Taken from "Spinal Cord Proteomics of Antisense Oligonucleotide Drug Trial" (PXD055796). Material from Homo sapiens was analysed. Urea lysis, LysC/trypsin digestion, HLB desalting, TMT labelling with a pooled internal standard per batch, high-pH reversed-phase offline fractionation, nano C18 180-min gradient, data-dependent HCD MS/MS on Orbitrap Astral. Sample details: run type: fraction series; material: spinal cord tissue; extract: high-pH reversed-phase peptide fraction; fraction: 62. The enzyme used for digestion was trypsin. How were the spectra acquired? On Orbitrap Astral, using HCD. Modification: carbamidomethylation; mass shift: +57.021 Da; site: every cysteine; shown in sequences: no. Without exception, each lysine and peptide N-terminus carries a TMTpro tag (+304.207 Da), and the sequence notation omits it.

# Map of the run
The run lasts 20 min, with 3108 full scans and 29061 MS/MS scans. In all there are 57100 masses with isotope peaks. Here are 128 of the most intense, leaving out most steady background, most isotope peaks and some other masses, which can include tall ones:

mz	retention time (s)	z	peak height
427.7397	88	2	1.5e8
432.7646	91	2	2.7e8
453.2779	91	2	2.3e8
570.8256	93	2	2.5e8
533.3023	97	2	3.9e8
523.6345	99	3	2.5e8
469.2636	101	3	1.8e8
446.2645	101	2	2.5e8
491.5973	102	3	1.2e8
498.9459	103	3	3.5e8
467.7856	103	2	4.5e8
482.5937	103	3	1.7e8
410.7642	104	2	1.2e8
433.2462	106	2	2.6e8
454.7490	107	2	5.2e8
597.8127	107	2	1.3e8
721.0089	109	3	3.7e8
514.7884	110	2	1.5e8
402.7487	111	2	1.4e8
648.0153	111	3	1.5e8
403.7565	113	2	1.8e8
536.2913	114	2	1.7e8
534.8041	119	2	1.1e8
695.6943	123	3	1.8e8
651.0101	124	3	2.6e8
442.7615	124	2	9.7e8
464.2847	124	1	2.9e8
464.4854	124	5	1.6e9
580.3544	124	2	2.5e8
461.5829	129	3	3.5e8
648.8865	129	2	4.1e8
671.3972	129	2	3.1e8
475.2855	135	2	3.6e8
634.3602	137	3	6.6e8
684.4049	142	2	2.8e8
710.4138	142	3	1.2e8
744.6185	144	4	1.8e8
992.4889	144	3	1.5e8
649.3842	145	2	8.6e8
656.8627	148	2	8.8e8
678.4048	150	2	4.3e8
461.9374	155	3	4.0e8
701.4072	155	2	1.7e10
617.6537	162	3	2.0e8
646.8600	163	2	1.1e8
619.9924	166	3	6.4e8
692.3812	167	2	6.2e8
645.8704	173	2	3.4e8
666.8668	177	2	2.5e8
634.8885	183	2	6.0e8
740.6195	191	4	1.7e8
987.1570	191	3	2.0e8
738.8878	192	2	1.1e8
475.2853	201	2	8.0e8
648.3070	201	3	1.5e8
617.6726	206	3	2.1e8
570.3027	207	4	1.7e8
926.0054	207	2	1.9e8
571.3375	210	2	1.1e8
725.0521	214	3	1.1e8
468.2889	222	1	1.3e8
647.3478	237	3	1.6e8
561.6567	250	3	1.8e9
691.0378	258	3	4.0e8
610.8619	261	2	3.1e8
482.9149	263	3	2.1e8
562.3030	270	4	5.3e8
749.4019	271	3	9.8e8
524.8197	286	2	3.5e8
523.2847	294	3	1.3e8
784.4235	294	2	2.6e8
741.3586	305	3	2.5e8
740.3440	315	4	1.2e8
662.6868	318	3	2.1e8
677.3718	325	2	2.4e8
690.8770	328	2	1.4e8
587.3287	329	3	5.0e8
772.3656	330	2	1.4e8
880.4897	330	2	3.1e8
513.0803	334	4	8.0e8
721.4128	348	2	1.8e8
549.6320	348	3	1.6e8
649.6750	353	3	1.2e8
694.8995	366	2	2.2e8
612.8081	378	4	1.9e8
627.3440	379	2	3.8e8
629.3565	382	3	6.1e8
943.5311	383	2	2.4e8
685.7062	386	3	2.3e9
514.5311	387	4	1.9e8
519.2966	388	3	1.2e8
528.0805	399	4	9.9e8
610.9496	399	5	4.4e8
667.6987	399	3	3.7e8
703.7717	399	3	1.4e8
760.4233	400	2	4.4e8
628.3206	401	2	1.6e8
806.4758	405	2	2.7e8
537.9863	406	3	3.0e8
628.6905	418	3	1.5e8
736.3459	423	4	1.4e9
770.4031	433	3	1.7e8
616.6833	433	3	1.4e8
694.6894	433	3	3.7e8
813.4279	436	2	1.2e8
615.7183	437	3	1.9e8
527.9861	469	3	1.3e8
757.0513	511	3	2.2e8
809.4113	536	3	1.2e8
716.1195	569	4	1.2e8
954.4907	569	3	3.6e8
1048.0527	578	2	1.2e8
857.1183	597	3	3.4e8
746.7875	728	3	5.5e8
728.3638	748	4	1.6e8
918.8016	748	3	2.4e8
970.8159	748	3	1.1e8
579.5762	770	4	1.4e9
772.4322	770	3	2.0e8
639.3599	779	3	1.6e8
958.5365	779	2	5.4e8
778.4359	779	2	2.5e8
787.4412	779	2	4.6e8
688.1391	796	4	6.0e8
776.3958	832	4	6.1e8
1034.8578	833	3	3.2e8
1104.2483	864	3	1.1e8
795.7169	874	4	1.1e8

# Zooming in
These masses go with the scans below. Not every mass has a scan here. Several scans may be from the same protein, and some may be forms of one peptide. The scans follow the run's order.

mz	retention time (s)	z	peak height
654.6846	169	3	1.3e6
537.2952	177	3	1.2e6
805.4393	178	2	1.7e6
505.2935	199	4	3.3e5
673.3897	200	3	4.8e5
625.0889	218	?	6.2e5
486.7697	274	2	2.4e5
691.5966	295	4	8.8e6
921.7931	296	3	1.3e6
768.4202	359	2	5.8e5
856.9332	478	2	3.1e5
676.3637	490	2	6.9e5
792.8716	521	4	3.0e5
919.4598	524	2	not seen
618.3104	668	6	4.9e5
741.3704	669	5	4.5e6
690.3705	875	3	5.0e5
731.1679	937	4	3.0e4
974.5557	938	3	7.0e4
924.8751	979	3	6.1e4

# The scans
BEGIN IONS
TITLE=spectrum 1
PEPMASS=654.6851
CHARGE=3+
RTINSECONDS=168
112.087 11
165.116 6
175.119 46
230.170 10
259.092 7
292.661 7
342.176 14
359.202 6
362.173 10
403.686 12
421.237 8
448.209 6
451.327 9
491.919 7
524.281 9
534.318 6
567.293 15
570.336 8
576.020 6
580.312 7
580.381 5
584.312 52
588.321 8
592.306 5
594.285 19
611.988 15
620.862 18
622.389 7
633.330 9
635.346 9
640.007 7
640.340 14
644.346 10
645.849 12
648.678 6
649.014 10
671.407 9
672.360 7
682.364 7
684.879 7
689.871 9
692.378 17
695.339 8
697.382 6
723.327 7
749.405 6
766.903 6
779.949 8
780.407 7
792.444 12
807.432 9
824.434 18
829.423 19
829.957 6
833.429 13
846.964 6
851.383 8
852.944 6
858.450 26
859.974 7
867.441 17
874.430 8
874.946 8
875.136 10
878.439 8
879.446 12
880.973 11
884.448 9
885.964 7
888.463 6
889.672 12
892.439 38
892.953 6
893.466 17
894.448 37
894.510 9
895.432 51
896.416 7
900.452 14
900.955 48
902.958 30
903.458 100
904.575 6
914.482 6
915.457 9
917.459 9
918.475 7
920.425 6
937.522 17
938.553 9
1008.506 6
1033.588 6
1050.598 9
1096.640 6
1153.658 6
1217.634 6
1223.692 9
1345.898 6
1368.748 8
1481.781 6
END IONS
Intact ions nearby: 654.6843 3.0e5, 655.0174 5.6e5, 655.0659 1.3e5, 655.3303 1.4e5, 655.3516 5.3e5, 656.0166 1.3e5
Fragment ions: -
Rank 1: not identified

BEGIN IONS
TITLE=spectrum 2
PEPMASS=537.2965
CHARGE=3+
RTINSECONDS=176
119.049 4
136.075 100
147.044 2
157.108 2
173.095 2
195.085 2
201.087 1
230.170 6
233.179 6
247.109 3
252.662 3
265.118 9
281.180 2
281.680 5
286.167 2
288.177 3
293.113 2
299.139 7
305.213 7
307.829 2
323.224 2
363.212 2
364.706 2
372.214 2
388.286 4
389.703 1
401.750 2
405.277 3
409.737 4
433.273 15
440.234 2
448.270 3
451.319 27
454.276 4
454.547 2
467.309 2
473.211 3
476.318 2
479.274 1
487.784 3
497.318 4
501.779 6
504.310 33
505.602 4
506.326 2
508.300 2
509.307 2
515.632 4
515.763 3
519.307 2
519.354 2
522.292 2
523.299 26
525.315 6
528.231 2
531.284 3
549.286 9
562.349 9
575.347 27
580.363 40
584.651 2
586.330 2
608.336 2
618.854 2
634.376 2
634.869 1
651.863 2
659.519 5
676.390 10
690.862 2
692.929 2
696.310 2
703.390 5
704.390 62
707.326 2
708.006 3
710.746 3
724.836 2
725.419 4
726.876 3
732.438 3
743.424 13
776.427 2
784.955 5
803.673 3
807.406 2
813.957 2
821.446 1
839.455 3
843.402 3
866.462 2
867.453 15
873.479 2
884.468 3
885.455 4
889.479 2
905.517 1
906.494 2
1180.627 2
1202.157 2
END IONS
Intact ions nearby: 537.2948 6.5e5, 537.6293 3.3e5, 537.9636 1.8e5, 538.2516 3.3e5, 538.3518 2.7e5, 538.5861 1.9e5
Fragment ions:
451.319 y1
580.363 y2
743.424 y3
372.214 y3++
906.494 y4
433.273 b1
504.310 b2
575.347 b3
704.390 b4
867.453 b5
562.349 y2-H2O
281.680 y2-H2O++
725.419 y3-H2O
363.212 y3-H2O++
405.277 a1
476.318 a2
676.390 a4
839.455 a5
201.087 AE internal
265.118 EY-CO internal
293.113 EY internal
136.075 Imm-Y
305.213 cleaved tag
Rank 1: QAAEYYEK (confidence 99%)
Protein: Interferon-induced protein with tetratricopeptide repeats 5 (IFIT5, Q13325)

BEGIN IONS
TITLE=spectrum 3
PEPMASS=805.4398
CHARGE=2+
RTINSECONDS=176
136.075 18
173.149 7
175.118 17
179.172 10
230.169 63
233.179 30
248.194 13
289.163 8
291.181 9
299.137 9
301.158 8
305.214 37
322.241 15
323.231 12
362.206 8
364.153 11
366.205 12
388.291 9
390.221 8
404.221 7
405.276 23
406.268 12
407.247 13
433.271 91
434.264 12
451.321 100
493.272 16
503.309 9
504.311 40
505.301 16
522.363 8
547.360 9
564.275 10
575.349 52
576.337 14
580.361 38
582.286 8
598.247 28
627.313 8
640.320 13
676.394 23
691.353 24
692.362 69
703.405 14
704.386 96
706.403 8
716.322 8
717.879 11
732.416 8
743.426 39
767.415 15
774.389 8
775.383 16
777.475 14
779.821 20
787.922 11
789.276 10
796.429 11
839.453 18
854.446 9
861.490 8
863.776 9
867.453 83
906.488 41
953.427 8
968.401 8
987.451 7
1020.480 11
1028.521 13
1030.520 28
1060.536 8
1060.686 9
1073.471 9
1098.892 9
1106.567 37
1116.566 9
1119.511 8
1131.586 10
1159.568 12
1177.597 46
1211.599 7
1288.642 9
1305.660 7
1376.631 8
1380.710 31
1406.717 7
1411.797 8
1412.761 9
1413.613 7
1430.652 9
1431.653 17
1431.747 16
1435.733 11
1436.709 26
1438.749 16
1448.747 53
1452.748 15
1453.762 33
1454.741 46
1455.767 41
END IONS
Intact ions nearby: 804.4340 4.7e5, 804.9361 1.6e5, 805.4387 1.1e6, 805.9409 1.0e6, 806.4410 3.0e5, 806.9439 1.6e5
Same neutral mass as scan 2, in a different charge state and at about the same time. The peaks in common include scan 2's b2, b3, b4, b5, y1, y2, y3 and y4.
Fragment ions:
451.321 y1
580.361 y2
743.426 y3
906.488 y4
1106.567 y6
1177.597 y7
433.271 b1
504.311 b2
575.349 b3
704.386 b4
867.453 b5
1030.520 b6
1159.568 b7
405.276 a1
547.360 a3
676.394 a4
839.453 a5
796.429 parent-H2O++
364.153 AEY internal
136.075 Imm-Y
305.214 cleaved tag
Rank 1: QAAEYYEK (confidence 99%)
Protein: Interferon-induced protein with tetratricopeptide repeats 5 (IFIT5, Q13325)

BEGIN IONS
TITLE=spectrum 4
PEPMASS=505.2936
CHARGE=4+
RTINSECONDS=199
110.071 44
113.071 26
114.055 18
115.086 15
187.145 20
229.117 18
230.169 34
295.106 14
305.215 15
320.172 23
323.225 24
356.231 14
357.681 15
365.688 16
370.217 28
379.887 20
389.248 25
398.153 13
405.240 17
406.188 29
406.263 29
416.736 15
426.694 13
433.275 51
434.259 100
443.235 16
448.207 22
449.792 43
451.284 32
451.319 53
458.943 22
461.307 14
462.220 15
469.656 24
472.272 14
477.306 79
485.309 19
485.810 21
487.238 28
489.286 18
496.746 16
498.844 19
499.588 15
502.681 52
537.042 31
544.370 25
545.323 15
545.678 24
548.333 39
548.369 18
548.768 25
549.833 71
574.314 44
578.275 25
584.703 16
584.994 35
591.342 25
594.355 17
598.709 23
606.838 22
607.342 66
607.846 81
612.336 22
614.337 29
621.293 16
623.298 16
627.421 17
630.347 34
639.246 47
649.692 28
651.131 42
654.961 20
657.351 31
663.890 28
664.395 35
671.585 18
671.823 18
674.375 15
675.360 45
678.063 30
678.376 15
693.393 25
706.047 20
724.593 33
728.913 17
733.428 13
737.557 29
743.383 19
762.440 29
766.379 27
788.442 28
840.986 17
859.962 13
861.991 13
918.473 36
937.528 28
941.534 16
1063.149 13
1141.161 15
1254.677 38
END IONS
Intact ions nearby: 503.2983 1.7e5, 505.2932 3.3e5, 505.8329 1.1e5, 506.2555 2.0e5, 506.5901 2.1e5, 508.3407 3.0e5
Fragment ions:
451.319 y1
548.369 y2
449.792 y5++
485.309 y6++
549.833 y7++
607.342 y8++
405.240 y8+++
663.890 y9++
434.259 b1
674.375 b3-NH3
678.376 b9-NH3++
406.263 a1
305.215 cleaved tag
485.810 y6++ iso1
607.846 y8++ iso1
664.395 y9++ iso1
Rank 1: ERTLDEAPRPPK isolated at M+1 (confidence 90%)
Protein: Misshapen-like kinase 1 (MINK1, Q8N4C8)

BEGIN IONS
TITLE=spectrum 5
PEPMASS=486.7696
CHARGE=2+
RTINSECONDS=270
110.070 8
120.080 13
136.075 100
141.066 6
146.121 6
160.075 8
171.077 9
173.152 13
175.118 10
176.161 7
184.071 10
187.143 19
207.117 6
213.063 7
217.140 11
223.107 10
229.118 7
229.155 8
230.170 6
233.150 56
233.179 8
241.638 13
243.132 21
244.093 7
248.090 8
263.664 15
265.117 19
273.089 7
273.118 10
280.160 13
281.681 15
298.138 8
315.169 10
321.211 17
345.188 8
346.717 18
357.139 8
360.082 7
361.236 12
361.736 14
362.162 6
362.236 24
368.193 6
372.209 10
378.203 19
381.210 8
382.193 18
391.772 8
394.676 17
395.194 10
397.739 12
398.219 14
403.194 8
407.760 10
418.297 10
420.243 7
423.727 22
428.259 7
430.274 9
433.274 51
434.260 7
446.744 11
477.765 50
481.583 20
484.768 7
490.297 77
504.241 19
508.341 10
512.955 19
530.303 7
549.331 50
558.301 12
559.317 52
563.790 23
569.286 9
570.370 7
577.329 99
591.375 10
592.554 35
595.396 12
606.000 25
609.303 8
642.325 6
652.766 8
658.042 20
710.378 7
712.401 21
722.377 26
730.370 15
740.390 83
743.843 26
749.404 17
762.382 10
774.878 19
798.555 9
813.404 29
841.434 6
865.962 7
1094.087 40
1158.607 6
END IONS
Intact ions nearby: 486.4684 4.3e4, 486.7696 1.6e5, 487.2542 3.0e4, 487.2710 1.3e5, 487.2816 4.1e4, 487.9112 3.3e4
Fragment ions:
233.150 y2
362.236 b1
433.274 b2
490.297 b3
577.329 b4
740.390 b5
841.434 b6
378.203 y3-H2O
559.317 b4-H2O
722.377 b5-H2O
549.331 a4
477.765 parent-H2O++
136.075 Imm-Y
Rank 1: GAGSYTI (confidence 95%)
Protein: Filamin-A (FLNA, P21333)

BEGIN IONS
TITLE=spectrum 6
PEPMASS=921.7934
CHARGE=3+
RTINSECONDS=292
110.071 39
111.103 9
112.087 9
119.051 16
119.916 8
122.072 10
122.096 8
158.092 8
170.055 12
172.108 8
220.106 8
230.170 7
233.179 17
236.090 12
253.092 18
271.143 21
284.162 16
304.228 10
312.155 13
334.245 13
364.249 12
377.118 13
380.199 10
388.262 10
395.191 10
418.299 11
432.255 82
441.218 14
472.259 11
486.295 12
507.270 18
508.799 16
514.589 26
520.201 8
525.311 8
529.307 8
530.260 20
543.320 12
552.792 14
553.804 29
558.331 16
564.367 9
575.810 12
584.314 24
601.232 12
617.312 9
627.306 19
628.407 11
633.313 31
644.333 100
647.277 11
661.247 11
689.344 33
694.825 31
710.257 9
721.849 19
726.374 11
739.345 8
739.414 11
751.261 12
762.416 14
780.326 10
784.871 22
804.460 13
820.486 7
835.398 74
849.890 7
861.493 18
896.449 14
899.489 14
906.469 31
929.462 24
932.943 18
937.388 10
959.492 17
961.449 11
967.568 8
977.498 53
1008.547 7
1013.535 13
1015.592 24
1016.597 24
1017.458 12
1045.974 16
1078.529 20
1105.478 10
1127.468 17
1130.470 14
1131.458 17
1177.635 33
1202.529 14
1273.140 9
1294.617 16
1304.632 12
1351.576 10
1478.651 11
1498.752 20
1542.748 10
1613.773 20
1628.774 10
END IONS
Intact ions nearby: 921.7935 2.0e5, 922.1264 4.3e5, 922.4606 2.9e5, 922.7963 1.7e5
Fragment ions:
432.255 y4
644.333 y6
906.469 y8
977.498 y9
1177.635 y11
1498.752 y14
1613.773 y15
932.943 y17++
543.320 b2
899.489 b5
1013.535 b6
507.270 b6++
575.810 b7++
633.313 b8++
929.462 b14++
158.092 y1-NH3
530.260 y5-NH3
627.306 y6-NH3
726.374 y7-NH3
959.492 y9-H2O
1045.974 y19-NH3++
525.311 b2-H2O
1304.632 b9-H2O
784.871 b11-H2O++
835.398 b12-H2O++
628.407 a3
253.092 HD internal
312.155 VPD internal
110.071 Imm-H
112.087 Imm-R-NH3
Rank 1: THIQDNHDGTYTVAYVPDVTGR (confidence 90%)
Protein: Filamin-A (FLNA, P21333)

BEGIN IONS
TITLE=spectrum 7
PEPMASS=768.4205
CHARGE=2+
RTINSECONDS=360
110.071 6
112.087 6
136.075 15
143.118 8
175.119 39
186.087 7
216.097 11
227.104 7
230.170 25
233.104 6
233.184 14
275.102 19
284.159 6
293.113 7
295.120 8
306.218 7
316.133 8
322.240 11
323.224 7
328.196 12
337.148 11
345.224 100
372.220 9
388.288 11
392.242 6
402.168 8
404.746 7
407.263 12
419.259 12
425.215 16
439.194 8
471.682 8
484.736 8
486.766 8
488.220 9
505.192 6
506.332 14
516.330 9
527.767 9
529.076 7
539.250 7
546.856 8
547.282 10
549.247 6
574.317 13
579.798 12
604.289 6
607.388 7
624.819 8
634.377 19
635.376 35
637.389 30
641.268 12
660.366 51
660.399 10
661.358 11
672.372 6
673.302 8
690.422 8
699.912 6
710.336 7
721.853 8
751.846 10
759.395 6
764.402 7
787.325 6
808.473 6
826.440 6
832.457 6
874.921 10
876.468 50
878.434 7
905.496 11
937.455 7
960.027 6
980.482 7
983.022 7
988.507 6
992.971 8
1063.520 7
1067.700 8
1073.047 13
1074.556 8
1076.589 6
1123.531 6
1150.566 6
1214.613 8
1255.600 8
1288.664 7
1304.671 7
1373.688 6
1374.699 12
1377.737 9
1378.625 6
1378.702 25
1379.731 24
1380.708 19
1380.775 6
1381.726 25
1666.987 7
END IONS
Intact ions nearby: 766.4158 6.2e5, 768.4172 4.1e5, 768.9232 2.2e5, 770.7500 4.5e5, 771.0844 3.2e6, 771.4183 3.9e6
Fragment ions:
175.119 y1
345.224 y3
547.282 y5
660.366 y6
419.259 b1
660.399 b3
876.468 b5
1076.589 b7
328.196 y3-NH3
112.087 Imm-R-NH3
Rank 1: NLQTDLSDGLR (confidence 99%)
Protein: Filamin-A (FLNA, P21333) (or a close relative)

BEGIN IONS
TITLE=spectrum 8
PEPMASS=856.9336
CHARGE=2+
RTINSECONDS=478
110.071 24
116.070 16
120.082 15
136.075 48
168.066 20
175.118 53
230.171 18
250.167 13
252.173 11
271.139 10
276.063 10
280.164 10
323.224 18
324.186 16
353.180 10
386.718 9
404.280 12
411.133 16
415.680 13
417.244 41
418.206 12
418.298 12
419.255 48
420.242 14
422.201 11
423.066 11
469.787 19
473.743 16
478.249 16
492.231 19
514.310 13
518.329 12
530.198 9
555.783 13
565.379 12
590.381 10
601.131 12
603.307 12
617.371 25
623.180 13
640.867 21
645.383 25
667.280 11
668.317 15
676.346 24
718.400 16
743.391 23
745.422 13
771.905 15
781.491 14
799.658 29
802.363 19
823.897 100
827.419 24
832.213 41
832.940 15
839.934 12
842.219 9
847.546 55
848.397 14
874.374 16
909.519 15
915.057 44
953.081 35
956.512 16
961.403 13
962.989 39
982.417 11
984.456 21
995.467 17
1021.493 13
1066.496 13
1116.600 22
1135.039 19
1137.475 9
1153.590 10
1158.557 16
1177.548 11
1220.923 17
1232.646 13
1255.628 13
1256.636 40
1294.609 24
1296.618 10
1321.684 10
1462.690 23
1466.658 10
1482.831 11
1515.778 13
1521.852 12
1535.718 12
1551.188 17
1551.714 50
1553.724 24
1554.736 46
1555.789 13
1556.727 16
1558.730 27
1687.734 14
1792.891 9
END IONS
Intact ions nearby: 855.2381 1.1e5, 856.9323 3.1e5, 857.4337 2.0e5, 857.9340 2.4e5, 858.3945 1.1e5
Fragment ions:
175.118 y1
417.244 y3
603.307 y5
995.467 y8
1066.496 y9
1294.609 y11
419.255 b1
518.329 b2
718.400 b4
1296.618 b9
120.082 Imm-F
Rank 1: NVEAMNFADIER (confidence 90%)
Protein: Dihydrolipoyllysine-residue succinyltransferase component of 2-oxoglutarate dehydrogenase complex, mitochondrial (DLST, P36957)

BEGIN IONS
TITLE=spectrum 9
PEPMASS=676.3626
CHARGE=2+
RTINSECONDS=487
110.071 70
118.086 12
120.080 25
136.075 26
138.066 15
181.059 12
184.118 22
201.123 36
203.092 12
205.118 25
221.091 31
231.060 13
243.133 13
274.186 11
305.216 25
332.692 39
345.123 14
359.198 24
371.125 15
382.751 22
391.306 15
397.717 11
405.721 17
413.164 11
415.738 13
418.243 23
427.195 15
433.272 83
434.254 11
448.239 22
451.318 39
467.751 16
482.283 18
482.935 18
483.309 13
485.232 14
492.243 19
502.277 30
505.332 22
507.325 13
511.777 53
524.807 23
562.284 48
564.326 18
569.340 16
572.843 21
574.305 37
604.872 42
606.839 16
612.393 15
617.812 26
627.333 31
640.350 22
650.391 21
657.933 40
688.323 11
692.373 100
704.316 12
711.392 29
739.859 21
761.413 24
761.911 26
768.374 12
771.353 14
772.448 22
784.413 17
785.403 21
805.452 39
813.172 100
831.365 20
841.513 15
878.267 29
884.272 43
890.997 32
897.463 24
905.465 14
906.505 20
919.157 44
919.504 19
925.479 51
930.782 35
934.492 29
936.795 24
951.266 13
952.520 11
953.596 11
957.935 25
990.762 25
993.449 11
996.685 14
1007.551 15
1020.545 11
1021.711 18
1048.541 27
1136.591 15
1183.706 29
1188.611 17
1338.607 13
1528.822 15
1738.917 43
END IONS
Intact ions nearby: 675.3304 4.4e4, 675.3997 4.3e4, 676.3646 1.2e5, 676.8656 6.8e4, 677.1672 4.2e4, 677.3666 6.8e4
Fragment ions:
118.086 y1
205.118 y2
433.272 b1
692.373 b3
805.452 b4
934.492 b5
1048.541 b6
906.505 a5
1020.545 a6
305.216 cleaved tag
Rank 1: QMQLENVSV (confidence 90%)
Protein: Filamin-A (FLNA, P21333) (or a close relative)

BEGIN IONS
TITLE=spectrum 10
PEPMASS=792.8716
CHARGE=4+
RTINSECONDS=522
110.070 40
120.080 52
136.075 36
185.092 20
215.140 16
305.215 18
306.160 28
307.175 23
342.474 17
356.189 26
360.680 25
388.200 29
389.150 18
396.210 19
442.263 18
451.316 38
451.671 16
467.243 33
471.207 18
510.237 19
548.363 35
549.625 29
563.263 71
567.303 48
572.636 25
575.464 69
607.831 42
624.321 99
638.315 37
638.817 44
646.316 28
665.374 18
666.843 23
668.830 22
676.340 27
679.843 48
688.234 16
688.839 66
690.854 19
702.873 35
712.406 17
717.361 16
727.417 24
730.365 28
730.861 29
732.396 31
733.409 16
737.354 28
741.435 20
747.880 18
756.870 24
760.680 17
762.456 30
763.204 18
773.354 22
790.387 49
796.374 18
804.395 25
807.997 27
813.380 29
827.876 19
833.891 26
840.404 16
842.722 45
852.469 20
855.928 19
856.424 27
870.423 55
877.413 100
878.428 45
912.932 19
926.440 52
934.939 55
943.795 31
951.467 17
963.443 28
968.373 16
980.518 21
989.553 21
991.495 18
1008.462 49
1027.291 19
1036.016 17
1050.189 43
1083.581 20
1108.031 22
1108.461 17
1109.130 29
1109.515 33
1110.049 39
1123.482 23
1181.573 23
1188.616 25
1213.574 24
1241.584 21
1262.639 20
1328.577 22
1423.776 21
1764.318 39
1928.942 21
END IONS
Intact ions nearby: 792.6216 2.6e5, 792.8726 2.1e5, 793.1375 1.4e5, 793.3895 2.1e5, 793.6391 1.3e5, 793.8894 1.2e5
Fragment ions:
306.160 y2
563.263 y4
676.340 y5
790.387 y6
877.413 y7
1123.482 y9
1008.462 b6
773.354 y6-NH3
730.365 b4-NH3
120.080 Imm-F
305.215 cleaved tag
Rank 1: EAQNTCAM(ox)LTTFNEIDMSNIQEMR isolated at M+1 (confidence 75%)
Protein: Dihydrolipoyllysine-residue succinyltransferase component of 2-oxoglutarate dehydrogenase complex, mitochondrial (DLST, P36957), if the peptide is right

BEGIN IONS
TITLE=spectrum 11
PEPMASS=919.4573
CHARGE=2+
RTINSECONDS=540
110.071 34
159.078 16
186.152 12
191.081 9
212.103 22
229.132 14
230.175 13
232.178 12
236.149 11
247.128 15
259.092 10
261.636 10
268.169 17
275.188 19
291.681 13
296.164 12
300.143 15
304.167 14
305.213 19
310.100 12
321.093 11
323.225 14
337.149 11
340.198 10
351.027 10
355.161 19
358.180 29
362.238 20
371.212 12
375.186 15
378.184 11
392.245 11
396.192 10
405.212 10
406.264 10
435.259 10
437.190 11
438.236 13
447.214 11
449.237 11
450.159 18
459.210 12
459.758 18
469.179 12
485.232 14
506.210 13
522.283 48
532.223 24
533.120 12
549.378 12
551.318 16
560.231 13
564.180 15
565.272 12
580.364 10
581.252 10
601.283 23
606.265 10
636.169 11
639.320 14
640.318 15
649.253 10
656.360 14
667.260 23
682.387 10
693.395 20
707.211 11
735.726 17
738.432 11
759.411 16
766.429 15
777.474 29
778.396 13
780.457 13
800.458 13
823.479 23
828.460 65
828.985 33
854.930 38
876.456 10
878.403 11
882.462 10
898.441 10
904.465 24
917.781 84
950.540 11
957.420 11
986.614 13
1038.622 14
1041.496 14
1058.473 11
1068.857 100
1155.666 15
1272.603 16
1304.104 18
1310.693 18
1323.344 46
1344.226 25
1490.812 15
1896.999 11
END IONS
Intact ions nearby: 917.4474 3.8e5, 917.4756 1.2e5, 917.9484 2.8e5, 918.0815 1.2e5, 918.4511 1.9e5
Fragment ions: -
Rank 1: no confident match

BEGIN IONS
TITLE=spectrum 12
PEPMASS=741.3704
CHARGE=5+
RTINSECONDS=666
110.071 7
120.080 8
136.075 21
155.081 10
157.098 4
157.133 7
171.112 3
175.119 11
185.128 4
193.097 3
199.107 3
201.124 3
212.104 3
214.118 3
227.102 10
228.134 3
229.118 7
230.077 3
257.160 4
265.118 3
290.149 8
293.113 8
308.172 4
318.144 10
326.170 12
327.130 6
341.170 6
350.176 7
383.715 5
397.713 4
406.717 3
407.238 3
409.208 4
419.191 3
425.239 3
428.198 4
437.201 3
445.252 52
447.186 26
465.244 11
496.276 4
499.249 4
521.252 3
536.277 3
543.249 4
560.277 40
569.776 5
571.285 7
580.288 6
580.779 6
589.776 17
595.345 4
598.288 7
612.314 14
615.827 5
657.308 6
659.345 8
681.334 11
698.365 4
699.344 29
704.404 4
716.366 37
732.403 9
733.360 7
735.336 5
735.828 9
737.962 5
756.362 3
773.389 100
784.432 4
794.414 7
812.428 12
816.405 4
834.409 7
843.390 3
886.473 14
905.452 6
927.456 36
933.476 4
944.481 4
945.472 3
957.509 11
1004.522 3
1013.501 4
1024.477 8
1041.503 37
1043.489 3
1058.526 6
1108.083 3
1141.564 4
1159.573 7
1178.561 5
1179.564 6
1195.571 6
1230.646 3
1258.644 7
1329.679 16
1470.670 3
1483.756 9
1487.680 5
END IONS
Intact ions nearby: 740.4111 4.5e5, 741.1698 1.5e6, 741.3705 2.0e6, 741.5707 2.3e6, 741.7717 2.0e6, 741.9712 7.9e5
Fragment ions:
175.119 y1
445.252 y4
560.277 y5
659.345 y6
716.366 y7
773.389 y8
886.473 y9
957.509 y10
1329.679 y14
1483.756 y16
1108.083 y23++
465.244 b1
612.314 b2
699.344 b3
812.428 b4
927.456 b5
1041.503 b6
1195.571 b8
1487.680 b10
257.160 y2-NH3
543.249 y5-NH3
350.176 y7-NH3++
756.362 y8-NH3
681.334 b3-H2O
794.414 b4-H2O
1024.477 b6-NH3
784.432 a4
1013.501 a6
155.081 PG internal
157.098 GV internal
157.133 AI-CO internal
171.112 VA internal
185.128 AI internal
199.107 EP-CO internal
201.124 SI internal
212.104 NP internal
214.118 NV internal
227.102 EP internal
228.134 IGG internal
229.118 ID internal
230.077 DN internal
265.118 YE-CO internal
293.113 YE internal
308.172 AVH internal
318.144 PGY internal
326.170 PEV internal
327.130 DNP internal
407.238 VAVH internal
425.239 PEVV internal
447.186 PGYE internal
496.276 PEVVA internal
595.345 PEVVAV internal
110.071 Imm-H
120.080 Imm-F
136.075 Imm-Y
Rank 1: CFSIDNPGYEPEVVAVHPGGDTVAIGGVDGNVR isolated at M+1 (confidence 99%)
Protein: WD repeat-containing protein 1 (WDR1, O75083)

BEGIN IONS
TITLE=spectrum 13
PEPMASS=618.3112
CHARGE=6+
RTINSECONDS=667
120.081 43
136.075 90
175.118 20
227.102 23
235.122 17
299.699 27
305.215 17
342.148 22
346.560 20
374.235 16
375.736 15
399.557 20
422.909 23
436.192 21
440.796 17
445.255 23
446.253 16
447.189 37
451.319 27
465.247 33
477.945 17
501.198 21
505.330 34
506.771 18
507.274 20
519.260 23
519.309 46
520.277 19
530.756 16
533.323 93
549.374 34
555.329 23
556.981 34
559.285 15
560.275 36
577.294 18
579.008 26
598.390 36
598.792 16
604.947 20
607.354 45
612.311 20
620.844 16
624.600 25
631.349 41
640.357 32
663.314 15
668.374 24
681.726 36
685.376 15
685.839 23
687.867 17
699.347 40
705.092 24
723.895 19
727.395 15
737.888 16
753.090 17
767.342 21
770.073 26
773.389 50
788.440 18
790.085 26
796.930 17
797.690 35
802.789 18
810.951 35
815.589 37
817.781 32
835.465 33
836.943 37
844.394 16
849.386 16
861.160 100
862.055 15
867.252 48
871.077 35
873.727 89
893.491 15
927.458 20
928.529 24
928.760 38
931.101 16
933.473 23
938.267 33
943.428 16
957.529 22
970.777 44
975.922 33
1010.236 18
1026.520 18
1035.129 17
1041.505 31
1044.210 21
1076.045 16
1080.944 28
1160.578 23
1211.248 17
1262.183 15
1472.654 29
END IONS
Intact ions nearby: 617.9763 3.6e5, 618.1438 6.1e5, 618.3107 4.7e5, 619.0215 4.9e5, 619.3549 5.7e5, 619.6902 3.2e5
Fragment ions:
175.118 y1
445.255 y4
560.275 y5
773.389 y8
957.529 y10
465.247 b1
612.311 b2
699.347 b3
927.458 b5
1041.505 b6
520.277 y11-NH3++
120.081 Imm-F
136.075 Imm-Y
305.215 cleaved tag
Rank 1: CFSIDNPGYEPEVVAVHPGGDTVAIGGVDGNVR isolated at M+3 (confidence 90%)
Protein: WD repeat-containing protein 1 (WDR1, O75083)

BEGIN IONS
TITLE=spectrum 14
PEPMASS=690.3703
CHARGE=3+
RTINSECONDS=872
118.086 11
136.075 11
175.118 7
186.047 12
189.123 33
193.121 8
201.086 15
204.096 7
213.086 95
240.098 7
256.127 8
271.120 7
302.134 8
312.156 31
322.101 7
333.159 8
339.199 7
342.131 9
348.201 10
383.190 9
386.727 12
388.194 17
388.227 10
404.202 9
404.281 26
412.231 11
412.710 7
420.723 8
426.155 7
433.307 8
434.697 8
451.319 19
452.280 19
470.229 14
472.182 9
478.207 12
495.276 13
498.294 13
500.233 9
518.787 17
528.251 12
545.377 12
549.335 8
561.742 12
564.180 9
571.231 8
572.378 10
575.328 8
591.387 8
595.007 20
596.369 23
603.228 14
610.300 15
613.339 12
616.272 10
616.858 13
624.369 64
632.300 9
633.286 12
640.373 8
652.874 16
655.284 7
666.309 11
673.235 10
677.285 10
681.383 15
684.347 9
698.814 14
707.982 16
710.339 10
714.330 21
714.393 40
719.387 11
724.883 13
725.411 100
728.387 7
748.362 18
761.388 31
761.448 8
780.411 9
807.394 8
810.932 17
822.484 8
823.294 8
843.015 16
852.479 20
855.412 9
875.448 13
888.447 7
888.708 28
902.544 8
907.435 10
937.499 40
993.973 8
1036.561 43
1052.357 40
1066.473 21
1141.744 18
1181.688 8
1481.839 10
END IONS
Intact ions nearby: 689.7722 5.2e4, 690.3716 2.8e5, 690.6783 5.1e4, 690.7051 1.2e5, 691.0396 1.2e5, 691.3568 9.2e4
Fragment ions:
118.086 y1
189.123 y2
404.281 b1
624.369 b3
725.411 b4
822.484 b5
937.499 b6
1036.561 b7
433.307 a2
596.369 a3
302.134 TAE internal
312.156 PDV internal
136.075 Imm-Y
Rank 1: VGYTPDVLTDTTAELAV (confidence 99%)
Protein: Glyoxylate reductase/hydroxypyruvate reductase (GRHPR, Q9UBQ7)

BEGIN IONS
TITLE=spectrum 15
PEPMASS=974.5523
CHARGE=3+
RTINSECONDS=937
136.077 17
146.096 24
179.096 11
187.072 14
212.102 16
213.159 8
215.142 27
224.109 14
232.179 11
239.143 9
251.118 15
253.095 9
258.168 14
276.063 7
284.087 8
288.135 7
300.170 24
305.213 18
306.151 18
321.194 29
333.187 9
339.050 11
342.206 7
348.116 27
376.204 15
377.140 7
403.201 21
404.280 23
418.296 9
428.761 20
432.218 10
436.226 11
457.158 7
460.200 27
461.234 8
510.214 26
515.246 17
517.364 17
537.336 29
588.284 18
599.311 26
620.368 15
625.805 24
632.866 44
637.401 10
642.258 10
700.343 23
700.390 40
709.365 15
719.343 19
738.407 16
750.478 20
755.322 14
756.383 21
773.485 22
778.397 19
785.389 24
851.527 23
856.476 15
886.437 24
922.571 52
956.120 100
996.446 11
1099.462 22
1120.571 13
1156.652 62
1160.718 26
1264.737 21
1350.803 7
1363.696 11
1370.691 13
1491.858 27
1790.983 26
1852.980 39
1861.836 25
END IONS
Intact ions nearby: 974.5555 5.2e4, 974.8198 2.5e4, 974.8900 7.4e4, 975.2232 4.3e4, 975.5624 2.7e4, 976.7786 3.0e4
Fragment ions:
637.401 y2
851.527 y4
922.571 y5
404.280 b1
517.364 b2
773.485 b4
1264.737 b8
1491.858 b10
620.368 y2-NH3
136.077 Imm-Y
305.213 cleaved tag
Rank 1: VLQQTLNYINQGVSHALTWK (confidence 90%)
Protein: Importin-7 (IPO7, O95373)

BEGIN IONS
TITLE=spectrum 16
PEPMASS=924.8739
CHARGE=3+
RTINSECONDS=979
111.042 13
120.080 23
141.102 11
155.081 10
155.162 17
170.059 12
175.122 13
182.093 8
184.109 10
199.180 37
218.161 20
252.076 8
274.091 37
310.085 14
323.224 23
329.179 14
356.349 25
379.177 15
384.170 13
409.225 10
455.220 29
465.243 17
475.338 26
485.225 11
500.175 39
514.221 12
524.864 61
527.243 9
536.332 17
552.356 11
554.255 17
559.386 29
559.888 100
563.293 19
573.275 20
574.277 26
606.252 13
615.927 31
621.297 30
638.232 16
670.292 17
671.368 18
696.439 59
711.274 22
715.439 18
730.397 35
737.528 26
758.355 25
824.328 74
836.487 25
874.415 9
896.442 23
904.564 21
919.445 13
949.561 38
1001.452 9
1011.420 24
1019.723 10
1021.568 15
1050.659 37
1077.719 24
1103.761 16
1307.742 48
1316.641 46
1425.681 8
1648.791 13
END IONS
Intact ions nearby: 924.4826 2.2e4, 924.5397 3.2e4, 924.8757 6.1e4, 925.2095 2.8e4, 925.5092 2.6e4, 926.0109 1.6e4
Fragment ions:
175.122 y1
573.275 y4
758.355 y6
1001.452 y8
737.528 b1
559.386 b5++
615.927 b6++
670.292 y5-NH3
1425.681 y12-NH3
559.888 b5++ iso1
574.277 y4 iso1
Rank 1: KPLVALVQTVIENANPWDR isolated at M+1 (confidence 70%)
Protein: Tudor domain-containing protein 7 (TDRD7, Q8NHU6), if the peptide is right

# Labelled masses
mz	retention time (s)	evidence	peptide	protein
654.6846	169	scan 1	unknown	-
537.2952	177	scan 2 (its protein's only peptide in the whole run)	QAAEYYEK	IFIT5 (rests on one peptide)
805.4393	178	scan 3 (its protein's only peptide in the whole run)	QAAEYYEK	IFIT5 (rests on one peptide)
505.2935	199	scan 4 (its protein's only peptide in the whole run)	ERTLDEAPRPPK isolated at M+1	MINK1 (rests on one peptide)
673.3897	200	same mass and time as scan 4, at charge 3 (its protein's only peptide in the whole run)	ERTLDEAPRPPK isolated at M+1	MINK1 (rests on one peptide)
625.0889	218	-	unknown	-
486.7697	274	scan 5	GAGSYTI	FLNA
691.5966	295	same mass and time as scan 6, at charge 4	THIQDNHDGTYTVAYVPDVTGR	FLNA
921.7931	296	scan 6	THIQDNHDGTYTVAYVPDVTGR	FLNA
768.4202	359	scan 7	NLQTDLSDGLR	FLNA (or a close relative)
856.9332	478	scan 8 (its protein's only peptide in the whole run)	NVEAMNFADIER	DLST (rests on one peptide)
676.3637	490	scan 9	QMQLENVSV	FLNA (or a close relative)
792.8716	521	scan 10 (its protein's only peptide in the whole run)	EAQNTCAM(ox)LTTFNEIDMSNIQEMR isolated at M+1 (uncertain)	DLST, if the peptide is right (rests on one peptide)
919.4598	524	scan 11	unknown	-
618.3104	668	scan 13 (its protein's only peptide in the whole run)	CFSIDNPGYEPEVVAVHPGGDTVAIGGVDGNVR isolated at M+3	WDR1 (rests on one peptide)
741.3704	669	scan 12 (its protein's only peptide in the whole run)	CFSIDNPGYEPEVVAVHPGGDTVAIGGVDGNVR isolated at M+1	WDR1 (rests on one peptide)
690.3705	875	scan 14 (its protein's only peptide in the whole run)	VGYTPDVLTDTTAELAV	GRHPR (rests on one peptide)
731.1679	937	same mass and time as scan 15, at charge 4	VLQQTLNYINQGVSHALTWK	IPO7
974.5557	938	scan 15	VLQQTLNYINQGVSHALTWK	IPO7
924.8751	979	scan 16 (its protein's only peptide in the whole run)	KPLVALVQTVIENANPWDR isolated at M+1 (uncertain)	TDRD7, if the peptide is right (rests on one peptide)

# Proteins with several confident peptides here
- Scans 5, 6, 7 and 9: 4 peptides of Filamin-A (FLNA, P21333). These scans cover residues 66-76, 101-109, 842-848 and 1594-1615 of its 2647 residues. 2 of the peptides could also come from a close relative.